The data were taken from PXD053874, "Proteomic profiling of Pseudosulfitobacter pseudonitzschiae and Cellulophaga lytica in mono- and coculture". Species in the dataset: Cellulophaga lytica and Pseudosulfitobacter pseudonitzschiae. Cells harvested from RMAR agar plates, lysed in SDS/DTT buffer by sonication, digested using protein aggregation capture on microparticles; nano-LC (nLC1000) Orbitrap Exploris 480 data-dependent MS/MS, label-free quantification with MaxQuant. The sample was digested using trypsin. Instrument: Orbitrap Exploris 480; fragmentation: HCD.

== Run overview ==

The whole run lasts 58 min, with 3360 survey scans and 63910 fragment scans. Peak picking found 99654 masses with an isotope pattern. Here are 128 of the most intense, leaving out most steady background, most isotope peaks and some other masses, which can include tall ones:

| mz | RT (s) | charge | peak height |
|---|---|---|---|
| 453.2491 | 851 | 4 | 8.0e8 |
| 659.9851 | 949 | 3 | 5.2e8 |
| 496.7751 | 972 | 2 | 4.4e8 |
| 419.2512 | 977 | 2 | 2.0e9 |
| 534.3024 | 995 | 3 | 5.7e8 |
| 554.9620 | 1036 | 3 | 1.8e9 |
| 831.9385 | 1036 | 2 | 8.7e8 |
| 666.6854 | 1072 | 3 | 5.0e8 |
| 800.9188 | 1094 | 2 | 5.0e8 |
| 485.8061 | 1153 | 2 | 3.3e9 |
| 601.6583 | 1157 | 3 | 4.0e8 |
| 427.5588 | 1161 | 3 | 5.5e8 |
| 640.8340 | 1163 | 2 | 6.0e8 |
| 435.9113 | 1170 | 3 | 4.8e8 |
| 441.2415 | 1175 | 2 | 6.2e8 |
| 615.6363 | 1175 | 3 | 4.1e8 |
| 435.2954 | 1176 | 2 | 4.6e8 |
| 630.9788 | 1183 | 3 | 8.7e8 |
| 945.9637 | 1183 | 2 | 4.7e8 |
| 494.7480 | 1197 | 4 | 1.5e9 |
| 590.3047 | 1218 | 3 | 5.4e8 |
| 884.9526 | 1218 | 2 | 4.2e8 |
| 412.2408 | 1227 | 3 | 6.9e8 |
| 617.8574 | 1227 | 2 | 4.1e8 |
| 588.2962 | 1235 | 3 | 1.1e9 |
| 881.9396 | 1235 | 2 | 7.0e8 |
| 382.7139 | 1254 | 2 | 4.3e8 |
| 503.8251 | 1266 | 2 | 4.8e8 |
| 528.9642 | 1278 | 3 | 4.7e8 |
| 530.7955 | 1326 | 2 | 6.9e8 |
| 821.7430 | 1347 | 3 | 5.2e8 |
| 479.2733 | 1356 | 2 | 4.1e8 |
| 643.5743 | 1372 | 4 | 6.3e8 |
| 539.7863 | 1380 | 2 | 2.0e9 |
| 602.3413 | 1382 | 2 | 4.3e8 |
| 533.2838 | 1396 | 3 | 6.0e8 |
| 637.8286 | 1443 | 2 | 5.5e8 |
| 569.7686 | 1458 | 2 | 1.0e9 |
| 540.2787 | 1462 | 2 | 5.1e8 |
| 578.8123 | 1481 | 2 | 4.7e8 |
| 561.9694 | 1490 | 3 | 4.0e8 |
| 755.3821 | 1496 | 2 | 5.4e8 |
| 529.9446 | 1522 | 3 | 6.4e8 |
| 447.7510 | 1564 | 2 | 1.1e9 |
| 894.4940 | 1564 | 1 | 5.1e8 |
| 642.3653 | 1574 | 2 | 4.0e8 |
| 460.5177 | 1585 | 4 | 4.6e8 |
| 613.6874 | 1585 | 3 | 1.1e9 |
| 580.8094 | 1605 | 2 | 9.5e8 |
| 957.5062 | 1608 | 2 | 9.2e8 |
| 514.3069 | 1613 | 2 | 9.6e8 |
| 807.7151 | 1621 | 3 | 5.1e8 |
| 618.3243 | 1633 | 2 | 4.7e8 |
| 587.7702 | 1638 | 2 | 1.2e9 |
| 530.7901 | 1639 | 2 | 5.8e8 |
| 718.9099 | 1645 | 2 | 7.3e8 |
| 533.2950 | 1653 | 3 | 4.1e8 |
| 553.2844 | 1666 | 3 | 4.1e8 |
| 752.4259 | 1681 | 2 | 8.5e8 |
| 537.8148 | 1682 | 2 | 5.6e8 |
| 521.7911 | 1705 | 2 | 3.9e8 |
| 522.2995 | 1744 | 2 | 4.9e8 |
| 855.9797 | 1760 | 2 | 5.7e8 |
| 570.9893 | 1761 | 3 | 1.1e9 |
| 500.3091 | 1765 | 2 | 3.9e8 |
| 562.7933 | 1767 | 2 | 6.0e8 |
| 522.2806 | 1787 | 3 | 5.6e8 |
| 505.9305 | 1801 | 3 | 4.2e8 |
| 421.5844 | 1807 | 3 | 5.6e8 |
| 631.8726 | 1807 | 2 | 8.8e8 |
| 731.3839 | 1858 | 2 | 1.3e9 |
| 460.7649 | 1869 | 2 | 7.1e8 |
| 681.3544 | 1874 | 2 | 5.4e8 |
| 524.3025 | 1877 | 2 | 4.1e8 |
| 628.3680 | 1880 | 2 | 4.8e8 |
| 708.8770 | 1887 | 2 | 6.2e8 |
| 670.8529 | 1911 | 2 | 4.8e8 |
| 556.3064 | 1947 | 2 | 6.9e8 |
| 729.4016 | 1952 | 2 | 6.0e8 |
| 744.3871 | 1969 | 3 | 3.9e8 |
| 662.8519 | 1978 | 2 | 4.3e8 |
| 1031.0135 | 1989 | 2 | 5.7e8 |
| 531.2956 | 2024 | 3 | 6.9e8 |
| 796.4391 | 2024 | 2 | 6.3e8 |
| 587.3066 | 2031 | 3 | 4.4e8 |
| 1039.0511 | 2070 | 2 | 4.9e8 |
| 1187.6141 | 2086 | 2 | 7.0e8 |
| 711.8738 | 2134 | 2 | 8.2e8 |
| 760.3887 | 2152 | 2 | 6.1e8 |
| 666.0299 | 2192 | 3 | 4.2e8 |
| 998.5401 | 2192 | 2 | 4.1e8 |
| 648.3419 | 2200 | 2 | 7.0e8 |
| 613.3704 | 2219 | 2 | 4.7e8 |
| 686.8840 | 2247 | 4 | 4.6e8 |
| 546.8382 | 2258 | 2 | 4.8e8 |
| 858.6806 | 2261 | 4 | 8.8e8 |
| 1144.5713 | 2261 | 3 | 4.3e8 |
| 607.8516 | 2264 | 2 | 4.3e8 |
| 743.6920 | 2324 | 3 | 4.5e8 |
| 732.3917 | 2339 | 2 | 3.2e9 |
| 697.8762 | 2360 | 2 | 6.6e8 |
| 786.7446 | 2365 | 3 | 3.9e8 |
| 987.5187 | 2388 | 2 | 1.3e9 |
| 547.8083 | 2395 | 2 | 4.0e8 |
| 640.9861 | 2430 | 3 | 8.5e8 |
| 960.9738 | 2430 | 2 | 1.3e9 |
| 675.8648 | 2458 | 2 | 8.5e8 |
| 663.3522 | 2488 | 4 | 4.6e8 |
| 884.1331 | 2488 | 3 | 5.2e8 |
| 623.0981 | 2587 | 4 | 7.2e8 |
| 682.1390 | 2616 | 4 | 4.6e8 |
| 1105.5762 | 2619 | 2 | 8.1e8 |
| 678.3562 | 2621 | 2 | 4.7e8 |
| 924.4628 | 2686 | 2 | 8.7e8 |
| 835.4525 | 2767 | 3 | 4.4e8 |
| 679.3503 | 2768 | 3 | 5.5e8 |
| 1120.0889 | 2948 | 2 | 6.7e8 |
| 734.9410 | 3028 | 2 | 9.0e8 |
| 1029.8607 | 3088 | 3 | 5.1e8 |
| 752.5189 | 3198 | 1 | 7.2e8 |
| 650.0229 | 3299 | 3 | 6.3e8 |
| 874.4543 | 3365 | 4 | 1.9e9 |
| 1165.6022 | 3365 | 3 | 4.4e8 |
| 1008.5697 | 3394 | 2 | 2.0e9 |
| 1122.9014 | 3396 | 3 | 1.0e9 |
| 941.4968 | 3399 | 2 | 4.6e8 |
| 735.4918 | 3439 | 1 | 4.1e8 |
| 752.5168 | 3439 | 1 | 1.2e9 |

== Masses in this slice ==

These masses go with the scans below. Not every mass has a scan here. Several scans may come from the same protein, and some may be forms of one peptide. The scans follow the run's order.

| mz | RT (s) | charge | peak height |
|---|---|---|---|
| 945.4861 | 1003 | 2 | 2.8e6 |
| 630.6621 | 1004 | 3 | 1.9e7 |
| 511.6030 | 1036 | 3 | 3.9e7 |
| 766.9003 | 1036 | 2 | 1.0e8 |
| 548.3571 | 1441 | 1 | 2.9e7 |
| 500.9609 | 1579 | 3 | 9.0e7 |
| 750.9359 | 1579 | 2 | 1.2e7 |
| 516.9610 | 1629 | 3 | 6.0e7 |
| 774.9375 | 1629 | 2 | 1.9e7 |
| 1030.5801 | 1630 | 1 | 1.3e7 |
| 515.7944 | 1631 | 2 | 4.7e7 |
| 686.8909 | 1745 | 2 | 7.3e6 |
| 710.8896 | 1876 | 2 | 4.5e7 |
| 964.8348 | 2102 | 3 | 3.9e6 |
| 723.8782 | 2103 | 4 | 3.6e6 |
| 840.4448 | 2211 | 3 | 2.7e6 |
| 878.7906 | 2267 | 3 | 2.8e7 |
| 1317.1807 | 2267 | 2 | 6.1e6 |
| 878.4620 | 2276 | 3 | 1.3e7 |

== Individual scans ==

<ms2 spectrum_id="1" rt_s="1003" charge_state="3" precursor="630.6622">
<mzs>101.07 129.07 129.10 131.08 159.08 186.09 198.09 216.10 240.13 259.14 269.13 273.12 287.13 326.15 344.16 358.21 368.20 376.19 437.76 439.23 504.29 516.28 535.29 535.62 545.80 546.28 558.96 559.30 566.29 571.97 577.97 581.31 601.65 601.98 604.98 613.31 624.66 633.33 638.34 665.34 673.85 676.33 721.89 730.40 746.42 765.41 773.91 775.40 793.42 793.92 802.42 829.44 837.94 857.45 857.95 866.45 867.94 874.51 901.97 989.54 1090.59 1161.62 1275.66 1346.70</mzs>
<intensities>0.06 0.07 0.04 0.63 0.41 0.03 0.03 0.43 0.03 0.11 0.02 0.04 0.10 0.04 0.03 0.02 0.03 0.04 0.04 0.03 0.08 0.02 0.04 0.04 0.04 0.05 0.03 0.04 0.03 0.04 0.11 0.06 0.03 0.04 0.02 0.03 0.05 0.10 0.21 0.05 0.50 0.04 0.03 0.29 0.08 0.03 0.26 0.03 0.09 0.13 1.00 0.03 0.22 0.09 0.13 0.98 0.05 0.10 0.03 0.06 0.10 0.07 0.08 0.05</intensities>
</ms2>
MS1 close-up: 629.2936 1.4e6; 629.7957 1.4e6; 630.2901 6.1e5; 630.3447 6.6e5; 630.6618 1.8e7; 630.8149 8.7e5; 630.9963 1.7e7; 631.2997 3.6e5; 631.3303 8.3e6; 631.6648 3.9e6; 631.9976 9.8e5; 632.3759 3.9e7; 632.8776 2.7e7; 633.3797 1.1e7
Possible sequences:
1. SAGAGSLANATDKIEKNSR (prob. 99%)
Source protein: UspA domain-containing protein (Celly_1213, F0RG75)
Explained peaks: int(AG-28) 101.07 | int(AG) 129.07 | a2 131.08 | b2 159.08 | int(AN) 186.09 | b3-18 198.09 | b3 216.10 | a4 259.14 | b4-18 269.13 | int(GAGS) 273.12 | b4 287.13 | b5-18 326.15 | b5 344.16 | y3 376.19 | y7(2+) 437.76 | y4 504.29 | y9(2+) 545.80 | y16(3+) 558.96 | y16(3+) iso1 559.30 | y17(3+) 577.97 | y10(2+) 581.31 | y18(3+) 601.65 | y18(3+) iso1 601.98 | parent-18(3+) 624.66 | y5 633.33 | y11(2+) 638.34 | y12-17(2+) 665.34 | y12(2+) 673.85 | y13-17(2+) 721.89 | y13(2+) 730.40 | y6 746.42 | y14-17(2+) 765.41 | y14(2+) 773.91 | y15-18(2+) 793.42 | y15-17(2+) 793.92 | y15(2+) 802.42 | y16-17(2+) 829.44 | y16(2+) 837.94 | y17-18(2+) 857.45 | y17-17(2+) 857.95 | y17(2+) 866.45 | y7 874.51 | y18(2+) 901.97 | y8 989.54 | y9 1090.59 | y10 1161.62 | y11 1275.66 | y12 1346.70

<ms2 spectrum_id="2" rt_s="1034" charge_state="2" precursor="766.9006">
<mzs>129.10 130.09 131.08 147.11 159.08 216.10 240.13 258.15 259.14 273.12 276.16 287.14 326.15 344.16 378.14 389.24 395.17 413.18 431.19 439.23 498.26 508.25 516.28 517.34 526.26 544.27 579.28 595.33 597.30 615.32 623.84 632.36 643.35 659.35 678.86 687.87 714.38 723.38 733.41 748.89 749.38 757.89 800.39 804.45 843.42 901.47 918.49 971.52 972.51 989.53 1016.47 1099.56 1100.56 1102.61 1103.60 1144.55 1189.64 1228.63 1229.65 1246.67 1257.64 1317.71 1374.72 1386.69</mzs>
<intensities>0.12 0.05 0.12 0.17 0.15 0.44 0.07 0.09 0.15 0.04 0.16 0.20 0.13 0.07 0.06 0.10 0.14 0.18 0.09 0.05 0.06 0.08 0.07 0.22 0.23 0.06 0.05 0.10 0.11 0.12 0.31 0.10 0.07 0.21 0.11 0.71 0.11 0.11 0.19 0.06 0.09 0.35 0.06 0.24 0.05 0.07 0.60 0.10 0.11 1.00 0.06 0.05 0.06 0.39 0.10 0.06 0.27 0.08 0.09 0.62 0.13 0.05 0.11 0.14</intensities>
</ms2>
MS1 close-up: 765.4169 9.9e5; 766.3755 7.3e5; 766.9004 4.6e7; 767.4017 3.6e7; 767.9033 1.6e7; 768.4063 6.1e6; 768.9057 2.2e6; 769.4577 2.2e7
Relative to scan 1, this peptide measures about 357.18 Da lighter. Recurring here: scan 1's b2, b3, b4 and b5. Moved by the same mass: scan 1's y4 to 147.11 (y1 here), y5 to 276.16 (y2 here), y6 to 389.24 (y3 here), y7 to 517.34 (y4 here), y8 to 632.36 (y5 here).
Possible sequences:
1. SAGAGSLANATDKIEK (prob. 99%)
Source protein: UspA domain-containing protein (Celly_1213, F0RG75)
Explained peaks: y1-18 129.10 | y1-17 130.09 | a2 131.08 | y1 147.11 | b2 159.08 | b3 216.10 | y2-18 258.15 | a4 259.14 | int(GAGS) 273.12 | y2 276.16 | b4 287.14 | b5-18 326.15 | b5 344.16 | y3 389.24 | b6-18 413.18 | b6 431.19 | a7 516.28 | y4 517.34 | b7-18 526.26 | b7 544.27 | y11(2+) 595.33 | b8-18 597.30 | y12(2+) 623.84 | y5 632.36 | y13(2+) 659.35 | y14-18(2+) 678.86 | y14(2+) 687.87 | y15-18(2+) 714.38 | y15(2+) 723.38 | y6 733.41 | parent-18(2+) 757.89 | b10 800.39 | y7 804.45 | y8-17 901.47 | y8 918.49 | y9-18 971.52 | y9 989.53 | b12 1016.47 | y10 1102.61 | b13 1144.55 | y11 1189.64 | y12-17 1229.65 | y12 1246.67 | b14 1257.64 | y13 1317.71 | y14 1374.72 | b15 1386.69

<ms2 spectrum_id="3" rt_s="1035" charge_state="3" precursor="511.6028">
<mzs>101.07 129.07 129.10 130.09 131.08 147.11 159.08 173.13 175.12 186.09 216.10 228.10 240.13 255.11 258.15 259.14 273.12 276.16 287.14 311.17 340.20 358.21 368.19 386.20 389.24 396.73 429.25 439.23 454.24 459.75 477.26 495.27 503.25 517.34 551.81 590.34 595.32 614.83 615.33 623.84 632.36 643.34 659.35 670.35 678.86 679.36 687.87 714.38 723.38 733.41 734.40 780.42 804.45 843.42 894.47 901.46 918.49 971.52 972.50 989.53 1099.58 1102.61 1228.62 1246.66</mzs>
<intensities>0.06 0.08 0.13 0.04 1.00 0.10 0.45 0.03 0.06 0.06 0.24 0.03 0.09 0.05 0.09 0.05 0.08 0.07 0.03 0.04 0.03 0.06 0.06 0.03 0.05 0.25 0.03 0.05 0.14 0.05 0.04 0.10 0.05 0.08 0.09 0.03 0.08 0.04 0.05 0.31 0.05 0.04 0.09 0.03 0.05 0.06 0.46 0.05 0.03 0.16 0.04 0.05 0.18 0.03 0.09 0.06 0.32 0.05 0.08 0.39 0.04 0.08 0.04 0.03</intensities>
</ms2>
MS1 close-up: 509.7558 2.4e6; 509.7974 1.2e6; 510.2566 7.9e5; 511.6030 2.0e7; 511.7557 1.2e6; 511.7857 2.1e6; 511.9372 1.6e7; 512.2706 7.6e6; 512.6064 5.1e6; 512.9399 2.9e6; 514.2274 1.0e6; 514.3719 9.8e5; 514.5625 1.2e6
Same neutral mass as scan 2, in a different charge state and at about the same time. Shared peaks include scan 2's y9, y10, y11(2+), y12, y12(2+), y13(2+), y14(2+) and y15(2+).
Possible sequences:
1. SAGAGSLANATDKIEK (prob. 99%)
Source protein: UspA domain-containing protein (Celly_1213, F0RG75)
Explained peaks: int(AG-28) 101.07 | int(AG) 129.07 | y1-18 129.10 | y1-17 130.09 | a2 131.08 | y1 147.11 | b2 159.08 | int(AN) 186.09 | b3 216.10 | y2-18 258.15 | a4 259.14 | int(GAGS) 273.12 | y2 276.16 | b4 287.14 | int(SLAN) 386.20 | y3 389.24 | y8(2+) 459.75 | y9(2+) 495.27 | y4 517.34 | y10(2+) 551.81 | y11(2+) 595.32 | y12-18(2+) 614.83 | y12-18(2+) iso1 615.33 | y12(2+) 623.84 | y5 632.36 | y13(2+) 659.35 | y14-18(2+) 678.86 | y14-17(2+) 679.36 | y14(2+) 687.87 | y15-18(2+) 714.38 | y15(2+) 723.38 | y6 733.41 | y7 804.45 | y8-17 901.46 | y8 918.49 | y9-18 971.52 | y9-17 972.50 | y9 989.53 | y10 1102.61 | y12 1246.66

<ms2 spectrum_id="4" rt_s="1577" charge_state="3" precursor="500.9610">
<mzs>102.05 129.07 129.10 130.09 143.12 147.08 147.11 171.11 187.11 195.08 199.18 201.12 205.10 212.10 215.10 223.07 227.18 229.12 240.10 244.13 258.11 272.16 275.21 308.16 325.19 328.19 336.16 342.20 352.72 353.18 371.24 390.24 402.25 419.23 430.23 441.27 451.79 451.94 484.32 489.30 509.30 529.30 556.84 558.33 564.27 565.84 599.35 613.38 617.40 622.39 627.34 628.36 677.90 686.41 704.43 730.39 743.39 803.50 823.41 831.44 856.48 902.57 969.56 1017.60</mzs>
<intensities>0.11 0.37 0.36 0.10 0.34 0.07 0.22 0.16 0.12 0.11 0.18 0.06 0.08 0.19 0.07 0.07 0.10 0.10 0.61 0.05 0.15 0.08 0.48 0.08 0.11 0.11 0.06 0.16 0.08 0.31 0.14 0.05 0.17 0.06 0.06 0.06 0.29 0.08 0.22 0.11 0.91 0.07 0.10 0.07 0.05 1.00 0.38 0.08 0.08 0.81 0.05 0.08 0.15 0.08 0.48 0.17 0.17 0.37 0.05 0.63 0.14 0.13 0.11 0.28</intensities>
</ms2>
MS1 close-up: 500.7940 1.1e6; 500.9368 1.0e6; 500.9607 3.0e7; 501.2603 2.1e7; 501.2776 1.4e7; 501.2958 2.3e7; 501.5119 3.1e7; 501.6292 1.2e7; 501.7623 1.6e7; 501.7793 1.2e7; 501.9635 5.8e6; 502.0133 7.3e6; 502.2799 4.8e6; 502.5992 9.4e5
Possible sequences:
1. EQLLDVVSKVDKK (prob. 99%)
Source protein: UspA domain-containing protein (Celly_1213, F0RG75)
Explained peaks: a1 102.05 | y1-18 129.10 | y1-17 130.09 | y1 147.11 | y3-17(2+) 187.11 | int(LL-28) 199.18 | int(LD-28) 201.12 | int(DV) 215.10 | int(LL) 227.18 | int(LD) 229.12 | b2-18 240.10 | int(DK) 244.13 | b2 258.11 | y2 275.21 | int(LDV) 328.19 | int(LLD) 342.20 | y6(2+) 352.72 | b3-18 353.18 | y3 390.24 | y7(2+) 402.25 | int(SKVD) 430.23 | int(LLDV) 441.27 | y8(2+) 451.79 | y9(2+) 509.30 | y10-18(2+) 556.84 | y10(2+) 565.84 | y11-18(2+) 613.38 | y5 617.40 | y11(2+) 622.39 | y12-17(2+) 677.90 | y12(2+) 686.41 | y6 704.43 | y7 803.50 | y8 902.57 | y9 1017.60

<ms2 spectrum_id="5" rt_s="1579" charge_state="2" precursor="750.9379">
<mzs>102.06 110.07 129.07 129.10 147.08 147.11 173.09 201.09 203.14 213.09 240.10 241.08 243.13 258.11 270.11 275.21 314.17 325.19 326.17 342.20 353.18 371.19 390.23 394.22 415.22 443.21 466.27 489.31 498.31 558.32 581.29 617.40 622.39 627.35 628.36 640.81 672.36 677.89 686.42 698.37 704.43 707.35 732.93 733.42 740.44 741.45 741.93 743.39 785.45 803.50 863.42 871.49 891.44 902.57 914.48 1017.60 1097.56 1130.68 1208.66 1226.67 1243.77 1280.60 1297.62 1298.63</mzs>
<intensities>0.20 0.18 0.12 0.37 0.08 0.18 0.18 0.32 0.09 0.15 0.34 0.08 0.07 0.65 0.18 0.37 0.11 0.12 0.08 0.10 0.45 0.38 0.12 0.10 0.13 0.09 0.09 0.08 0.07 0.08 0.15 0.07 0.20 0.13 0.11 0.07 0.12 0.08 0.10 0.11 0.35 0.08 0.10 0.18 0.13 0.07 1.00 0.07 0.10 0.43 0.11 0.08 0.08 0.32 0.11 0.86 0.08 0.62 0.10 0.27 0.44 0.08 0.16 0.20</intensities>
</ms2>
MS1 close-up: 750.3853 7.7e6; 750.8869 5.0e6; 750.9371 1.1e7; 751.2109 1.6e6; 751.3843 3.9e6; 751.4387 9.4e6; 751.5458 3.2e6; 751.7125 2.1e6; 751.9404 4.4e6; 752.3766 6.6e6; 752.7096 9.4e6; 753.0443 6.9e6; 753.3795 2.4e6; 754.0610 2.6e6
The same neutral mass as scan 4, at another charge and at about the same time. Recurring here: scan 4's y3, y5, y6, y7, y8, y9, y11(2+) and y12(2+).
Possible sequences:
1. EQLLDVVSKVDKK (prob. 99%)
Source protein: UspA domain-containing protein (Celly_1213, F0RG75)
Explained peaks: a1 102.06 | y1-18 129.10 | y1 147.11 | b2-18 240.10 | b2-17 241.08 | b2 258.11 | y2 275.21 | int(DVV) 314.17 | int(LLD) 342.20 | b3-18 353.18 | b3 371.19 | y3 390.23 | b4-18 466.27 | y4 489.31 | b5-18 581.29 | y5 617.40 | y11(2+) 622.39 | y12(2+) 686.42 | b6 698.37 | y6 704.43 | parent-18(2+) 741.93 | y7 803.50 | y8 902.57 | y9 1017.60 | y10 1130.68 | b11-18 1208.66 | b11 1226.67 | y11 1243.77

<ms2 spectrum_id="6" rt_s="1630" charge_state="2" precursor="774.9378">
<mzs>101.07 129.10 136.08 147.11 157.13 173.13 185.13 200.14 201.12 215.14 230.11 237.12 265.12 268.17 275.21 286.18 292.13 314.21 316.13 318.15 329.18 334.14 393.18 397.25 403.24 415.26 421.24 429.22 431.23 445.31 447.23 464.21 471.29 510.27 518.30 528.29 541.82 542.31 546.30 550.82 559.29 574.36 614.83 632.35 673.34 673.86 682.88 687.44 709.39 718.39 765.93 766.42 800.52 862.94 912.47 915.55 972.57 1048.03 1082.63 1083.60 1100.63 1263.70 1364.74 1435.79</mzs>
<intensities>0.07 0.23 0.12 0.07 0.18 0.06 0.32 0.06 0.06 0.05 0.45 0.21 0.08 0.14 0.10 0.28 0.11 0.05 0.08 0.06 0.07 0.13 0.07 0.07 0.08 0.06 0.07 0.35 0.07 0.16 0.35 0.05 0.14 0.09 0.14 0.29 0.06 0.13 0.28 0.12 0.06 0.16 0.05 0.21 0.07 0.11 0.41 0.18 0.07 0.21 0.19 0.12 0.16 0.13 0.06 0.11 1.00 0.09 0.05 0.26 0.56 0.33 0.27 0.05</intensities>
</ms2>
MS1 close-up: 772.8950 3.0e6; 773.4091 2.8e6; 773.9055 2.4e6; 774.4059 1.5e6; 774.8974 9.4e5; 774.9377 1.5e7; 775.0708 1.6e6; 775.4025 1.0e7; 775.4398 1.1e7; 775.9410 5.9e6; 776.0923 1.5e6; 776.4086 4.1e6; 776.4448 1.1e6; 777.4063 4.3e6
Possible sequences:
1. IATYQGDIIEGLKK (prob. 99%)
Source protein: UspA domain-containing protein (Celly_1213, F0RG75)
Explained peaks: imm. Q 101.07 | y1-18 129.10 | imm. Y 136.08 | y1 147.11 | a2 157.13 | b2 185.13 | int(TY-28) 237.12 | int(TY) 265.12 | b3-18 268.17 | y2 275.21 | b3 286.18 | int(YQ) 292.13 | int(TYQ) 393.18 | b4-18 431.23 | y4 445.31 | int(ATYQ) 464.21 | y10-18(2+) 541.82 | y10-17(2+) 542.31 | y10(2+) 550.82 | b5-18 559.29 | y5 574.36 | y11(2+) 632.35 | y12-18(2+) 673.86 | y12(2+) 682.88 | y6 687.44 | y13-18(2+) 709.39 | y13(2+) 718.39 | parent-18(2+) 765.93 | parent-17(2+) 766.42 | y7 800.52 | y8 915.55 | y9 972.57 | y10-18 1082.63 | y10-17 1083.60 | y10 1100.63 | y11 1263.70 | y12 1364.74 | y13 1435.79

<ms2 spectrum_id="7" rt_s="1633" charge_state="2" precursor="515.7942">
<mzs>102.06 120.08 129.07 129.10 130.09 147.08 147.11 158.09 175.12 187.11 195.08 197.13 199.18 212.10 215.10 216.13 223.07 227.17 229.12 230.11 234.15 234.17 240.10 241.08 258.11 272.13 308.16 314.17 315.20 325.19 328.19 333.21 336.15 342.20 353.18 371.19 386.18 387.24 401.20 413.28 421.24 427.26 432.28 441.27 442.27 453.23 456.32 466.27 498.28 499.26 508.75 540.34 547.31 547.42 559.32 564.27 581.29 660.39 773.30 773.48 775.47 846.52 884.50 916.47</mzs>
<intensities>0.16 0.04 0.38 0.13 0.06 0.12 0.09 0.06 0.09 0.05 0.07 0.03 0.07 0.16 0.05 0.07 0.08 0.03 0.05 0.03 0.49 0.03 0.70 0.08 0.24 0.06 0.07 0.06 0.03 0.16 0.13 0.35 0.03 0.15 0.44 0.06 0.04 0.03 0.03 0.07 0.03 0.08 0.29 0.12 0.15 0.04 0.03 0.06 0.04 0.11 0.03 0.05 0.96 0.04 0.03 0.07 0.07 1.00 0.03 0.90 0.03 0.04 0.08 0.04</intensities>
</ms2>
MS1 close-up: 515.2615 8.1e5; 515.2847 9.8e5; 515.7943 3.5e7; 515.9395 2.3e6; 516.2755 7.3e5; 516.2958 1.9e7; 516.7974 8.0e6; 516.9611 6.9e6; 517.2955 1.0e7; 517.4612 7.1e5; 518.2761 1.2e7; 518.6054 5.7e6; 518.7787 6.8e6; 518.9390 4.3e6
Relative to scan 4, the neutral mass is about 470.29 Da lighter. The peaks in common include scan 4's b2 and y1. Moved by the same mass, divided by the ion's charge: that scan's y6 to 234.15 (y2 here), y7 to 333.21 (y3 here), y8 to 432.28 (y4 here), y9 to 547.31 (y5 here), y11(2+) to 387.24 (y7(2+) here).
Possible sequences:
1. EQLLDVVSK (prob. 99%)
Source protein: UspA domain-containing protein (Celly_1213, F0RG75)
Explained peaks: a1 102.06 | y1-18 129.10 | y1-17 130.09 | y1 147.11 | int(VS) 187.11 | int(LL-28) 199.18 | int(DV) 215.10 | y2-18 216.13 | int(LL) 227.17 | int(LD) 229.12 | a2 230.11 | y2 234.15 | b2-18 240.10 | b2 258.11 | int(DVV) 314.17 | y3-18 315.20 | int(LDV) 328.19 | y3 333.21 | int(LLD) 342.20 | b3-18 353.18 | b3 371.19 | y7(2+) 387.24 | int(DVVS) 401.20 | int(LDVV) 427.26 | y4 432.28 | int(LLDV) 441.27 | y8-18(2+) 442.27 | b4-18 466.27 | y5 547.31 | b5-18 581.29 | y6 660.39 | y7 773.48 | y8-17 884.50

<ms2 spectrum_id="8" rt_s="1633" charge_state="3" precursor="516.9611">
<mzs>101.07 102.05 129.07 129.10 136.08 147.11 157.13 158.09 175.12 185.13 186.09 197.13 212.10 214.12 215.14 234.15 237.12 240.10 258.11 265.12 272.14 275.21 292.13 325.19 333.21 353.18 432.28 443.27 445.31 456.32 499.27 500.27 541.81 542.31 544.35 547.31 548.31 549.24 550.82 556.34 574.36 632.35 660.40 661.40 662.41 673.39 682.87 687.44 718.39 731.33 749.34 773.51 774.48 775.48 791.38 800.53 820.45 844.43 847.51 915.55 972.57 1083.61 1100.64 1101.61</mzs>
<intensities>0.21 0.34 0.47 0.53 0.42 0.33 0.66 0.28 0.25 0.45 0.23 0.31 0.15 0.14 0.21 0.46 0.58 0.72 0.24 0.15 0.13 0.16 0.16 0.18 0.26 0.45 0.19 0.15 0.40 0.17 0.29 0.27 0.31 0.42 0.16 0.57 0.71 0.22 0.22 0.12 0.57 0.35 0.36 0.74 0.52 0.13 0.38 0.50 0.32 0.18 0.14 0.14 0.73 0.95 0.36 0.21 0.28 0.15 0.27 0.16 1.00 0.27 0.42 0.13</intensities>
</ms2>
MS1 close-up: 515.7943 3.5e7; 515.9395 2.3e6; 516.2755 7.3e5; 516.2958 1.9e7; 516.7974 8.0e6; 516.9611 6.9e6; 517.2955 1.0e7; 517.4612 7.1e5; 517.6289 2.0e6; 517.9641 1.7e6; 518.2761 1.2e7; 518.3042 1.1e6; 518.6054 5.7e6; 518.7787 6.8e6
The same neutral mass as scan 6, at another charge and at about the same time. The peaks in common include scan 6's y7, y8, y9, y10, y10(2+), y11(2+), y12(2+) and y13(2+).
Possible sequences:
1. IATYQGDIIEGLKK (prob. 99%)
Source protein: UspA domain-containing protein (Celly_1213, F0RG75)
Explained peaks: imm. Q 101.07 | imm. E 102.05 | y1-18 129.10 | imm. Y 136.08 | y1 147.11 | a2 157.13 | b2 185.13 | y2 275.21 | y4 445.31 | y10-18(2+) 541.81 | y10-17(2+) 542.31 | y10(2+) 550.82 | y5-18 556.34 | y5 574.36 | y11(2+) 632.35 | y12(2+) 682.87 | y6 687.44 | y13(2+) 718.39 | b7-18 731.33 | y7 800.53 | b8-18 844.43 | y8 915.55 | y9 972.57 | y10-17 1083.61 | y10 1100.64
Probably co-isolated: EQLLDVVSK (2+, m/z 515.79): y2 234.15 | b2 258.11 | y3 333.21 | y4 432.28 | y5 547.31 | y6 660.40

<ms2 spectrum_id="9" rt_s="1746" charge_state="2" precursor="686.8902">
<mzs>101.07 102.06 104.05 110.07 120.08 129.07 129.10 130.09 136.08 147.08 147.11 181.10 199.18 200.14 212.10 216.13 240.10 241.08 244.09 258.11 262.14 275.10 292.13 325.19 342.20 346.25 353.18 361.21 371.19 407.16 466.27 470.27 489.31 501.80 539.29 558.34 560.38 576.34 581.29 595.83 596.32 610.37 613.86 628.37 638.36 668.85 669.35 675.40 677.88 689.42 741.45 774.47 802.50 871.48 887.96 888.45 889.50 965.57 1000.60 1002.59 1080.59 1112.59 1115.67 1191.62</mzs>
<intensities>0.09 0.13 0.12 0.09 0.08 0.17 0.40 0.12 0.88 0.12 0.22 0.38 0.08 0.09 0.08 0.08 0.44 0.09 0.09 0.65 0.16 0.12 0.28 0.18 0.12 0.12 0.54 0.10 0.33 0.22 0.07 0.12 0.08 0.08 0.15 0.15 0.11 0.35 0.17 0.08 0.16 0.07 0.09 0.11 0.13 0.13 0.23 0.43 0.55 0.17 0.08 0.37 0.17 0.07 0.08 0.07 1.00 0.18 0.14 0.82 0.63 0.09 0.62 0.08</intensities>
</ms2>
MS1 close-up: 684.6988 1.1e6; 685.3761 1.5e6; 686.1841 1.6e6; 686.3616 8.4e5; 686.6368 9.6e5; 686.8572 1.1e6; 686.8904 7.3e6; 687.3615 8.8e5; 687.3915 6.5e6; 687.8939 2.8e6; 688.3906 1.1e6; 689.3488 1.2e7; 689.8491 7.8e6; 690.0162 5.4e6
Against scan 4, this peptide measures about 128.10 Da lighter. Shared peaks include scan 4's b2 and y1. Moved by the same mass: that scan's y3 to 262.14 (y2 here), y5 to 489.31 (y4 here), y6 to 576.34 (y5 here), y7 to 675.40 (y6 here), y8 to 774.47 (y7 here).
Possible sequences:
1. EQLLDVVSKVDK (prob. 99%)
Source protein: UspA domain-containing protein (Celly_1213, F0RG75)
Explained peaks: imm. Q 101.07 | a1 102.06 | y1-18 129.10 | y1-17 130.09 | y1 147.11 | int(SK) 216.13 | b2-18 240.10 | b2-17 241.08 | b2 258.11 | y2 262.14 | int(LLD) 342.20 | b3-18 353.18 | y3 361.21 | b3 371.19 | b4-18 466.27 | y4 489.31 | y9(2+) 501.80 | y10(2+) 558.34 | y5 576.34 | b5-18 581.29 | y11-17(2+) 613.86 | y6 675.40 | parent-18(2+) 677.88 | y7 774.47 | y8-18 871.48 | y8 889.50 | y9 1002.59 | y10 1115.67

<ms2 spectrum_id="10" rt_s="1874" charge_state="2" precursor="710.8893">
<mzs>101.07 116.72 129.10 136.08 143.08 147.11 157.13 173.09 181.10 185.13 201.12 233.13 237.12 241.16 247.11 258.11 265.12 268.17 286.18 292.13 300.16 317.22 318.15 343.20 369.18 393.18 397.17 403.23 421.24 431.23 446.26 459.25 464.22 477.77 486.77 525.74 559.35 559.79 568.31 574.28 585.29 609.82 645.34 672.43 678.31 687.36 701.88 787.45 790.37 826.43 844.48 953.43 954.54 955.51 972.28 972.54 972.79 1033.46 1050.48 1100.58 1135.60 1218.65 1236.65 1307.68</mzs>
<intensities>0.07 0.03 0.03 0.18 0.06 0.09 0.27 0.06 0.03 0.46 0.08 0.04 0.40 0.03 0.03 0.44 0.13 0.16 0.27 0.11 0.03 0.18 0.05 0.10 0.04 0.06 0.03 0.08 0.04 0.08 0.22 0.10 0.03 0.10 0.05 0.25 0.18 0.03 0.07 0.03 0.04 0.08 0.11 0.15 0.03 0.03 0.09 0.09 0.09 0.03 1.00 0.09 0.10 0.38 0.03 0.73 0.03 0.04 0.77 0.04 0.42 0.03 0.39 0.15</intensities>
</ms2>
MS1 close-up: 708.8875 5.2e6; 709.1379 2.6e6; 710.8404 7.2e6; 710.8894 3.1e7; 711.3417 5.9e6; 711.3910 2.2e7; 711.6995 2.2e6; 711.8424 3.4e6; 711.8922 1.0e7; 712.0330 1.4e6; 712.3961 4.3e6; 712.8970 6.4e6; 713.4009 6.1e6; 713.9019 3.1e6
Relative to scan 6, the neutral mass is about 128.10 Da lighter. Shared peaks include that scan's b2, b3 and y1. Shifted by that mass: that scan's y4 to 317.22 (y3 here), y5 to 446.26 (y4 here), y6 to 559.35 (y5 here), y7 to 672.43 (y6 here), y8 to 787.45 (y7 here).
Possible sequences:
1. IATYQGDIIEGLK (prob. 99%)
Source protein: UspA domain-containing protein (Celly_1213, F0RG75)
Explained peaks: imm. Q 101.07 | y1-18 129.10 | imm. Y 136.08 | y1 147.11 | a2 157.13 | int(AT) 173.09 | b2 185.13 | int(TY-28) 237.12 | int(TY-18) 247.11 | int(TY) 265.12 | b3-18 268.17 | b3 286.18 | int(YQ) 292.13 | int(IEG) 300.16 | y3 317.22 | int(TYQ) 393.18 | b4-18 431.23 | y4 446.26 | int(ATYQ) 464.22 | y9-18(2+) 477.77 | y9(2+) 486.77 | y5 559.35 | y10-17(2+) 559.79 | y10(2+) 568.31 | y11-18(2+) 609.82 | y12-18(2+) 645.34 | y6 672.43 | parent-18(2+) 701.88 | y7 787.45 | y8 844.48 | y9-18 954.54 | y9-17 955.51 | y9 972.54 | y10 1135.60 | y11-18 1218.65 | y11 1236.65 | y12 1307.68

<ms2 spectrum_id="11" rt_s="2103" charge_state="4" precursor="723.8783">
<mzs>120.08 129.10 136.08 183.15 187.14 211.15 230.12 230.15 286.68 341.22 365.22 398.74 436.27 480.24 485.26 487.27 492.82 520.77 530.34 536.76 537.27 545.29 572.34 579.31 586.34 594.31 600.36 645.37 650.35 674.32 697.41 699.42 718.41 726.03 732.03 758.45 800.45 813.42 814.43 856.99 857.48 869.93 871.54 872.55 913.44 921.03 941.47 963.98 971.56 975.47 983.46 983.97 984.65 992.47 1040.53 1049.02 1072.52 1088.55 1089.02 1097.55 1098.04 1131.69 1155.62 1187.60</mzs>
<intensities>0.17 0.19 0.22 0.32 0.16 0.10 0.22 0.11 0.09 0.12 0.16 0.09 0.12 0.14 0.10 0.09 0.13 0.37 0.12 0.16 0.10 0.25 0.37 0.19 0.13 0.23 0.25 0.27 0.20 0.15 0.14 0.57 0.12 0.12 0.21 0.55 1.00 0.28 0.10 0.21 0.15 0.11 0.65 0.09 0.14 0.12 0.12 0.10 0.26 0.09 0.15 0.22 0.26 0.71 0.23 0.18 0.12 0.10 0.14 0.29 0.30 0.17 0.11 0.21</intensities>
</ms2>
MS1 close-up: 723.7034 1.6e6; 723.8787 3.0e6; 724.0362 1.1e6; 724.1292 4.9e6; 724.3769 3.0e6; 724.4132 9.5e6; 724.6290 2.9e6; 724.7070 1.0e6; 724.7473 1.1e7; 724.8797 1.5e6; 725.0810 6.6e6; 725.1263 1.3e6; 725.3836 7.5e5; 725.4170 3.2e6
Possible sequences:
1. MKNILVPIGTSTESHETLQYAVDFAK (prob. 99%)
Source protein: UspA domain-containing protein (Celly_1213, F0RG75)
Explained peaks: imm. F 120.08 | y1-18 129.10 | imm. Y 136.08 | int(NIL) 341.22 | y3 365.22 | b7(2+) 398.74 | y4 480.24 | b4 487.27 | y5 579.31 | b5 600.36 | y6 650.35 | b6 699.42 | y20(3+) 732.03 | y7 813.42 | y15(2+) 869.93 | y16(2+) 913.44 | y8 941.47 | y18-18(2+) 983.46 | y18-17(2+) 983.97 | y18(2+) 992.47 | b19(2+) 1040.53 | y19(2+) 1049.02 | y20-18(2+) 1088.55 | y20-17(2+) 1089.02 | y20(2+) 1097.55 | y10 1155.62
Probably co-isolated: TQTKIPGQDAFIILDNIRK (3+, m/z 724.41): b2 230.12 | y4 530.34 | b5 572.34 | y5 645.37 | y6 758.45 | y7 871.54 | y9 1131.69

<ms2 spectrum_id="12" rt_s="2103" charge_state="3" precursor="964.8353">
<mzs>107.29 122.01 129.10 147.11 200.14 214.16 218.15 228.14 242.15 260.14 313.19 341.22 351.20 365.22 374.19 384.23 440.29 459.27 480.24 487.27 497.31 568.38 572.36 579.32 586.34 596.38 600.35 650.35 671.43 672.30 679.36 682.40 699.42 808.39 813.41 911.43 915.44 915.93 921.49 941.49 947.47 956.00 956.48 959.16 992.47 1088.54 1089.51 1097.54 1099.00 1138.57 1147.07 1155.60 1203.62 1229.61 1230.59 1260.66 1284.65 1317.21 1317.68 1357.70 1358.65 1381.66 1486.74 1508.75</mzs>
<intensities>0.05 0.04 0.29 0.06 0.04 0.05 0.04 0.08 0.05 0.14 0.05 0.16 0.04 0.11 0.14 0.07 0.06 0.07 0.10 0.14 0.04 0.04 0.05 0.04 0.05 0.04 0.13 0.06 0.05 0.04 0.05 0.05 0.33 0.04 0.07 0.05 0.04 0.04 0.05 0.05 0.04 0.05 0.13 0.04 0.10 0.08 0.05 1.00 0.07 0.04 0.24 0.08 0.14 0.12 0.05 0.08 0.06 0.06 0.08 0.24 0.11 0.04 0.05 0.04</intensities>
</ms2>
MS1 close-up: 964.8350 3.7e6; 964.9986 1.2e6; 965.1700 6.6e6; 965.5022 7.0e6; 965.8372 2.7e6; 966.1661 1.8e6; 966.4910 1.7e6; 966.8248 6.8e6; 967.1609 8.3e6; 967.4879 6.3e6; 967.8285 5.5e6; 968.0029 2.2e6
The same neutral mass as scan 11, at another charge and at about the same time. The peaks in common include that scan's y3, y4, y5, y6, y7, y10, y18(2+) and y20(2+).
Possible sequences:
1. MKNILVPIGTSTESHETLQYAVDFAK (prob. 99%)
Source protein: UspA domain-containing protein (Celly_1213, F0RG75)
Explained peaks: y1-18 129.10 | y1 147.11 | y2-18 200.14 | y2 218.15 | int(NI) 228.14 | b2 260.14 | int(NIL) 341.22 | y3 365.22 | b3 374.19 | a4 459.27 | y4 480.24 | b4 487.27 | a5 572.36 | y5 579.32 | b5 600.35 | y6 650.35 | a6 671.43 | b6-17 682.40 | b6 699.42 | y7 813.41 | parent-17(3+) 959.16 | y18(2+) 992.47 | y20-18(2+) 1088.54 | y20(2+) 1097.54 | y10-17 1138.57 | y21(2+) 1147.07 | y10 1155.60 | y22(2+) 1203.62 | y11 1284.65 | y13 1508.75
Probably co-isolated: QLAMEPSASAYLYSASLK (2+, m/z 965.48): b2 242.15 | b3 313.19 | y12 1260.66 | y13 1357.70 | y14 1486.74

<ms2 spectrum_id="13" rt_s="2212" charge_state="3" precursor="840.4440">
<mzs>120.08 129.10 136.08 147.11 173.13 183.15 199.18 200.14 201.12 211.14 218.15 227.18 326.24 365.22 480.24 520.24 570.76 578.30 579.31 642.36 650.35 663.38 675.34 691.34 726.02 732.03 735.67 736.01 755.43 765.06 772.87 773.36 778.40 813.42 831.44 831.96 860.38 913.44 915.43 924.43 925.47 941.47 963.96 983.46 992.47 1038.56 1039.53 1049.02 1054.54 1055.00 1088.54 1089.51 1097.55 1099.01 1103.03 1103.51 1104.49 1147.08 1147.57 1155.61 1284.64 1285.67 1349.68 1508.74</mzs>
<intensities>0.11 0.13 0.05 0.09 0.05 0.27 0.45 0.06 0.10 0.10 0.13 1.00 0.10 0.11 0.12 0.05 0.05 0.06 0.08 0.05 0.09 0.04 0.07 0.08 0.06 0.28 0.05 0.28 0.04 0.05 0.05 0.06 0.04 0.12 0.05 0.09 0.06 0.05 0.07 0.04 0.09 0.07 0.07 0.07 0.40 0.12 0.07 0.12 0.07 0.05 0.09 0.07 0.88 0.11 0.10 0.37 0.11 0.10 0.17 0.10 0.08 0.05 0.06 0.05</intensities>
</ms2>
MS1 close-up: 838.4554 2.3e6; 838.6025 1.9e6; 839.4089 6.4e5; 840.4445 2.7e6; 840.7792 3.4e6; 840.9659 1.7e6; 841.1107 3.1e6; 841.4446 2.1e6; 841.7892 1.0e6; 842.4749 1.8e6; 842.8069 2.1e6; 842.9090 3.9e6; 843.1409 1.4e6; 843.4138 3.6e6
Compared with scan 12, the neutral mass is about 373.17 Da lighter. Recurring here: scan 12's y6, y7, y10, y11, y13, y18(2+), y20(2+) and y21(2+). Moved by the same mass: scan 12's b5 to 227.18 (b2 here), b6 to 326.24 (b3 here).
Possible sequences:
1. ILVPIGTSTESHETLQYAVDFAK (prob. 99%)
Source protein: UspA domain-containing protein (Celly_1213, F0RG75)
Explained peaks: imm. F 120.08 | y1-18 129.10 | imm. Y 136.08 | y1 147.11 | int(PI-28) 183.15 | a2 199.18 | y2-18 200.14 | y2-17 201.12 | int(PI) 211.14 | y2 218.15 | b2 227.18 | b3 326.24 | y3 365.22 | y4 480.24 | y5 579.31 | y6 650.35 | y20(3+) 732.03 | y21(3+) 765.06 | y7 813.42 | y16(2+) 913.44 | y8 941.47 | y17(2+) 963.96 | y18-18(2+) 983.46 | y18(2+) 992.47 | y19(2+) 1049.02 | y20-18(2+) 1088.54 | y20(2+) 1097.55 | y21(2+) 1147.08 | y10 1155.61 | y11 1284.64 | y13 1508.74

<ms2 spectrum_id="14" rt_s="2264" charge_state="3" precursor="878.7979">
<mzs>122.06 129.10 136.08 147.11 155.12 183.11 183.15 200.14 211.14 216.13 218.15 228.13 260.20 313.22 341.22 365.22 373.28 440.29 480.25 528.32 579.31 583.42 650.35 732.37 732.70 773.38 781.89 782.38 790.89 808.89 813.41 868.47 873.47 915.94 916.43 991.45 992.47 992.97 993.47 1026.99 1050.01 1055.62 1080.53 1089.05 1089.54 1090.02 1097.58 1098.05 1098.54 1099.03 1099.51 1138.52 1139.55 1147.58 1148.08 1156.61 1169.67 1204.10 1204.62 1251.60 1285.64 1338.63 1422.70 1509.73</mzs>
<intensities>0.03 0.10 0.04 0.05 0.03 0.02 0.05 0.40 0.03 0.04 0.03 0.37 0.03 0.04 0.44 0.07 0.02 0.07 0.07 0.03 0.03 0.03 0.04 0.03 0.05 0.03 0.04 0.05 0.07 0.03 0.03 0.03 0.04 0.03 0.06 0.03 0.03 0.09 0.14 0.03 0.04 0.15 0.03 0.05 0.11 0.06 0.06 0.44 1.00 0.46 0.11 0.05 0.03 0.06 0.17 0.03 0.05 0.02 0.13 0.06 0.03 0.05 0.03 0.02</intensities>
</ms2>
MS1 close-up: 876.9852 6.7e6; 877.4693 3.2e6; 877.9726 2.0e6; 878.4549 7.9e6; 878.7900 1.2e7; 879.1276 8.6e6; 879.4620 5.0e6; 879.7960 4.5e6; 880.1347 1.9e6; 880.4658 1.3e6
Relative to scan 13, this peptide measures about 115.06 Da heavier. Recurring here: that scan's y1, y2, y3, y4, y5, y6 and y7.
Possible sequences:
1. NILVPIGTSTESHETLQ[+0.9840]YAVDFAK (prob. 75%)
2. NILVPIGTSTESHETLQYAVDFAK picked at isotope +1 (prob. 15%)
Source protein: UspA domain-containing protein (Celly_1213, F0RG75)
Explained peaks (best match): y1-18 129.10 | imm. Y 136.08 | y1 147.11 | y3(2+) 183.11 | a2 200.14 | y2 218.15 | b2 228.13 | a3 313.22 | b3 341.22 | y3 365.22 | b4 440.29 | y4 480.25 | y5 579.31 | y6 650.35 | b15-17(2+) 781.89 | y7 813.41 | y18(2+) 992.97 | y18(2+) iso1 993.47 | y10-17 1139.55 | y21(2+) 1147.58 | y22(2+) 1204.10 | y11 1285.64 | y12 1422.70 | y13 1509.73

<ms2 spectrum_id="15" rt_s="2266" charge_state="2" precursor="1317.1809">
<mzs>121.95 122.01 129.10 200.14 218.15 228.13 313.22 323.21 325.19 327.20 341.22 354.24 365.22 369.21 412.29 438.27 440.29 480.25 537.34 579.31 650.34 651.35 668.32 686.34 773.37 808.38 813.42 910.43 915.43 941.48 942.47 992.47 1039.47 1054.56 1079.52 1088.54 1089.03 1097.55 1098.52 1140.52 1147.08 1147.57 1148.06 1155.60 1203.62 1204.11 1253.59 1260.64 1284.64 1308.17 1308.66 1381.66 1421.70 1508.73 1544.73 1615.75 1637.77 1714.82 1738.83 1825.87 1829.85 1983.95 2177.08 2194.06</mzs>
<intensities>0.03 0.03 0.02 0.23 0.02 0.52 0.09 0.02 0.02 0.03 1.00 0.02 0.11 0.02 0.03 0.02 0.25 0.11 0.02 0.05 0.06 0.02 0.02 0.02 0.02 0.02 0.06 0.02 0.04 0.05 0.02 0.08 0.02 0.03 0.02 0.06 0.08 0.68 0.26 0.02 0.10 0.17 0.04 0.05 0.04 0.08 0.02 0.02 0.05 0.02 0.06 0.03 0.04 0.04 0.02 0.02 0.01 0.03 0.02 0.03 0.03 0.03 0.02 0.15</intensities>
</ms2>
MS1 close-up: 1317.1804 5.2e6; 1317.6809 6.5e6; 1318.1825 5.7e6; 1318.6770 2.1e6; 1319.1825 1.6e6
Relative to scan 13, the neutral mass is about 114.04 Da heavier. Shared peaks include scan 13's y7, y8, y10, y11, y13, y18(2+), y20(2+) and y21(2+). Moved by the same mass: that scan's b2 to 341.22 (b3 here), b3 to 440.29 (b4 here).
Possible sequences:
1. NILVPIGTSTESHETLQYAVDFAK (prob. 99%)
Source protein: UspA domain-containing protein (Celly_1213, F0RG75)
Explained peaks: y1-18 129.10 | a2 200.14 | y2 218.15 | b2 228.13 | a3 313.22 | b3-18 323.21 | b3 341.22 | y3 365.22 | int(PIGT) 369.21 | a4 412.29 | b4 440.29 | y4 480.25 | b5 537.34 | y5 579.31 | y6 650.34 | y7 813.42 | y8 941.48 | y18(2+) 992.47 | y9 1054.56 | y20-18(2+) 1088.54 | y20-17(2+) 1089.03 | y20(2+) 1097.55 | y21(2+) 1147.08 | y21(2+) iso1 1147.57 | y10 1155.60 | y22(2+) 1203.62 | y22(2+) iso1 1204.11 | y11 1284.64 | parent-18(2+) 1308.17 | parent-17(2+) 1308.66 | y12 1421.70 | y13 1508.73 | y14 1637.77 | y15 1738.83 | y16 1825.87 | y18 1983.95 | y20 2194.06

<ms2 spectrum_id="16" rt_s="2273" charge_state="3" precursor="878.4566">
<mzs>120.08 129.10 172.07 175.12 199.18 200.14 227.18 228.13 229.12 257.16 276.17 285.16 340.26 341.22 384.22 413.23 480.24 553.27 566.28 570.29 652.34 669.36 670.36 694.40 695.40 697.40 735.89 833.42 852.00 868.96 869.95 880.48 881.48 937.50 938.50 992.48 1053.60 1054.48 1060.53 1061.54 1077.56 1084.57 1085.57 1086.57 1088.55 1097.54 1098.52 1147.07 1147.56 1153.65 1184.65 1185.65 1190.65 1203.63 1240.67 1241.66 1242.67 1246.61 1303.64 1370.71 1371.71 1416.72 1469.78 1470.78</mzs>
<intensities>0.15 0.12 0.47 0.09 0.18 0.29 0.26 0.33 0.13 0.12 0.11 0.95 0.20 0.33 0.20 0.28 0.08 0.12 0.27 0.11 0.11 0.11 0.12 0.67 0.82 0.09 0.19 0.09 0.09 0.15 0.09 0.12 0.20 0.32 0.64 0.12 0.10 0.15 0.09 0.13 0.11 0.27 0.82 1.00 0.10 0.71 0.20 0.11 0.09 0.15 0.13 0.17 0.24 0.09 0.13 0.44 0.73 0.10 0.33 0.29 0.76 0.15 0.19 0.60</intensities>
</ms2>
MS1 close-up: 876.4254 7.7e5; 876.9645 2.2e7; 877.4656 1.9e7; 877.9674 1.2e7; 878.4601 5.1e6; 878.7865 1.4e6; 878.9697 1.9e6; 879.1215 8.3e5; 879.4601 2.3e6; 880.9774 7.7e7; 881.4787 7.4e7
The same neutral mass as scan 15, at another charge and at about the same time. Recurring here: that scan's b2, b3, y4, y18(2+), y20(2+), y21(2+) and y22(2+).
Possible sequences:
1. NILVPIGTSTESHETLQYAVDFAK (prob. 60%)
Source protein: UspA domain-containing protein (Celly_1213, F0RG75), if the peptide is right
Explained peaks: imm. F 120.08 | y1-18 129.10 | a2 200.14 | b2 228.13 | b3 341.22 | y4 480.24 | y18(2+) 992.48 | b20(2+) 1077.56 | y20(2+) 1097.54 | y21(2+) 1147.07 | y22(2+) 1203.63
Probably co-isolated: NGIVEGVFGWPAIHTR (2+, m/z 876.96): b2 172.07 | y1 175.12 | y2 276.17 | b3 285.16 | b4 384.22 | y3 413.23 | b6 570.29 | b7 669.36 | y6 694.40 | y7 880.48 | y8 937.50 | y9 1084.57 | y11 1240.67

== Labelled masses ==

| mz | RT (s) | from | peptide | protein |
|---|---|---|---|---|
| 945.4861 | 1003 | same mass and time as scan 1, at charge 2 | SAGAGSLANATDKIEKNSR | UspA domain-containing protein (F0RG75) |
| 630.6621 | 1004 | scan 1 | SAGAGSLANATDKIEKNSR | UspA domain-containing protein (F0RG75) |
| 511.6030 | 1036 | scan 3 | SAGAGSLANATDKIEK | UspA domain-containing protein (F0RG75) |
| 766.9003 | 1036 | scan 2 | SAGAGSLANATDKIEK | UspA domain-containing protein (F0RG75) |
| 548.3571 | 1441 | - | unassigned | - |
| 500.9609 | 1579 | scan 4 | EQLLDVVSKVDKK | UspA domain-containing protein (F0RG75) |
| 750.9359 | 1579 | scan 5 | EQLLDVVSKVDKK | UspA domain-containing protein (F0RG75) |
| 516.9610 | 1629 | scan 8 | IATYQGDIIEGLKK | UspA domain-containing protein (F0RG75) |
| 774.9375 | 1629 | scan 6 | IATYQGDIIEGLKK | UspA domain-containing protein (F0RG75) |
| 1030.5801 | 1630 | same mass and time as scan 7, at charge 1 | EQLLDVVSK | UspA domain-containing protein (F0RG75) |
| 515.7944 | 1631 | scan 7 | EQLLDVVSK | UspA domain-containing protein (F0RG75) |
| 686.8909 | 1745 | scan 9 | EQLLDVVSKVDK | UspA domain-containing protein (F0RG75) |
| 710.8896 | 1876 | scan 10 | IATYQGDIIEGLK | UspA domain-containing protein (F0RG75) |
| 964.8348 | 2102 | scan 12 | MKNILVPIGTSTESHETLQYAVDFAK | UspA domain-containing protein (F0RG75) |
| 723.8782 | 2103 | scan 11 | MKNILVPIGTSTESHETLQYAVDFAK | UspA domain-containing protein (F0RG75) |
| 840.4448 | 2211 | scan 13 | ILVPIGTSTESHETLQYAVDFAK | UspA domain-containing protein (F0RG75) |
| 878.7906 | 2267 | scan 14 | NILVPIGTSTESHETLQ[+0.9840]YAVDFAK (uncertain) | UspA domain-containing protein (F0RG75) |
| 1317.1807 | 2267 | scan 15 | NILVPIGTSTESHETLQYAVDFAK | UspA domain-containing protein (F0RG75) |
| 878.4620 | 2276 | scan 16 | NILVPIGTSTESHETLQYAVDFAK (uncertain) | UspA domain-containing protein (F0RG75), if the peptide is right |

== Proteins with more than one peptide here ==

- Scans 1, 2, 3, 4, 5, 6, 7, 8, 9, 10, 11, 12, 13, 14 and 15: 10 peptides of UspA domain-containing protein (Celly_1213, F0RG75). These scans cover residues 1-26, 42-73 and 79-92 of its 267 residues. Scan 16 may belong here too.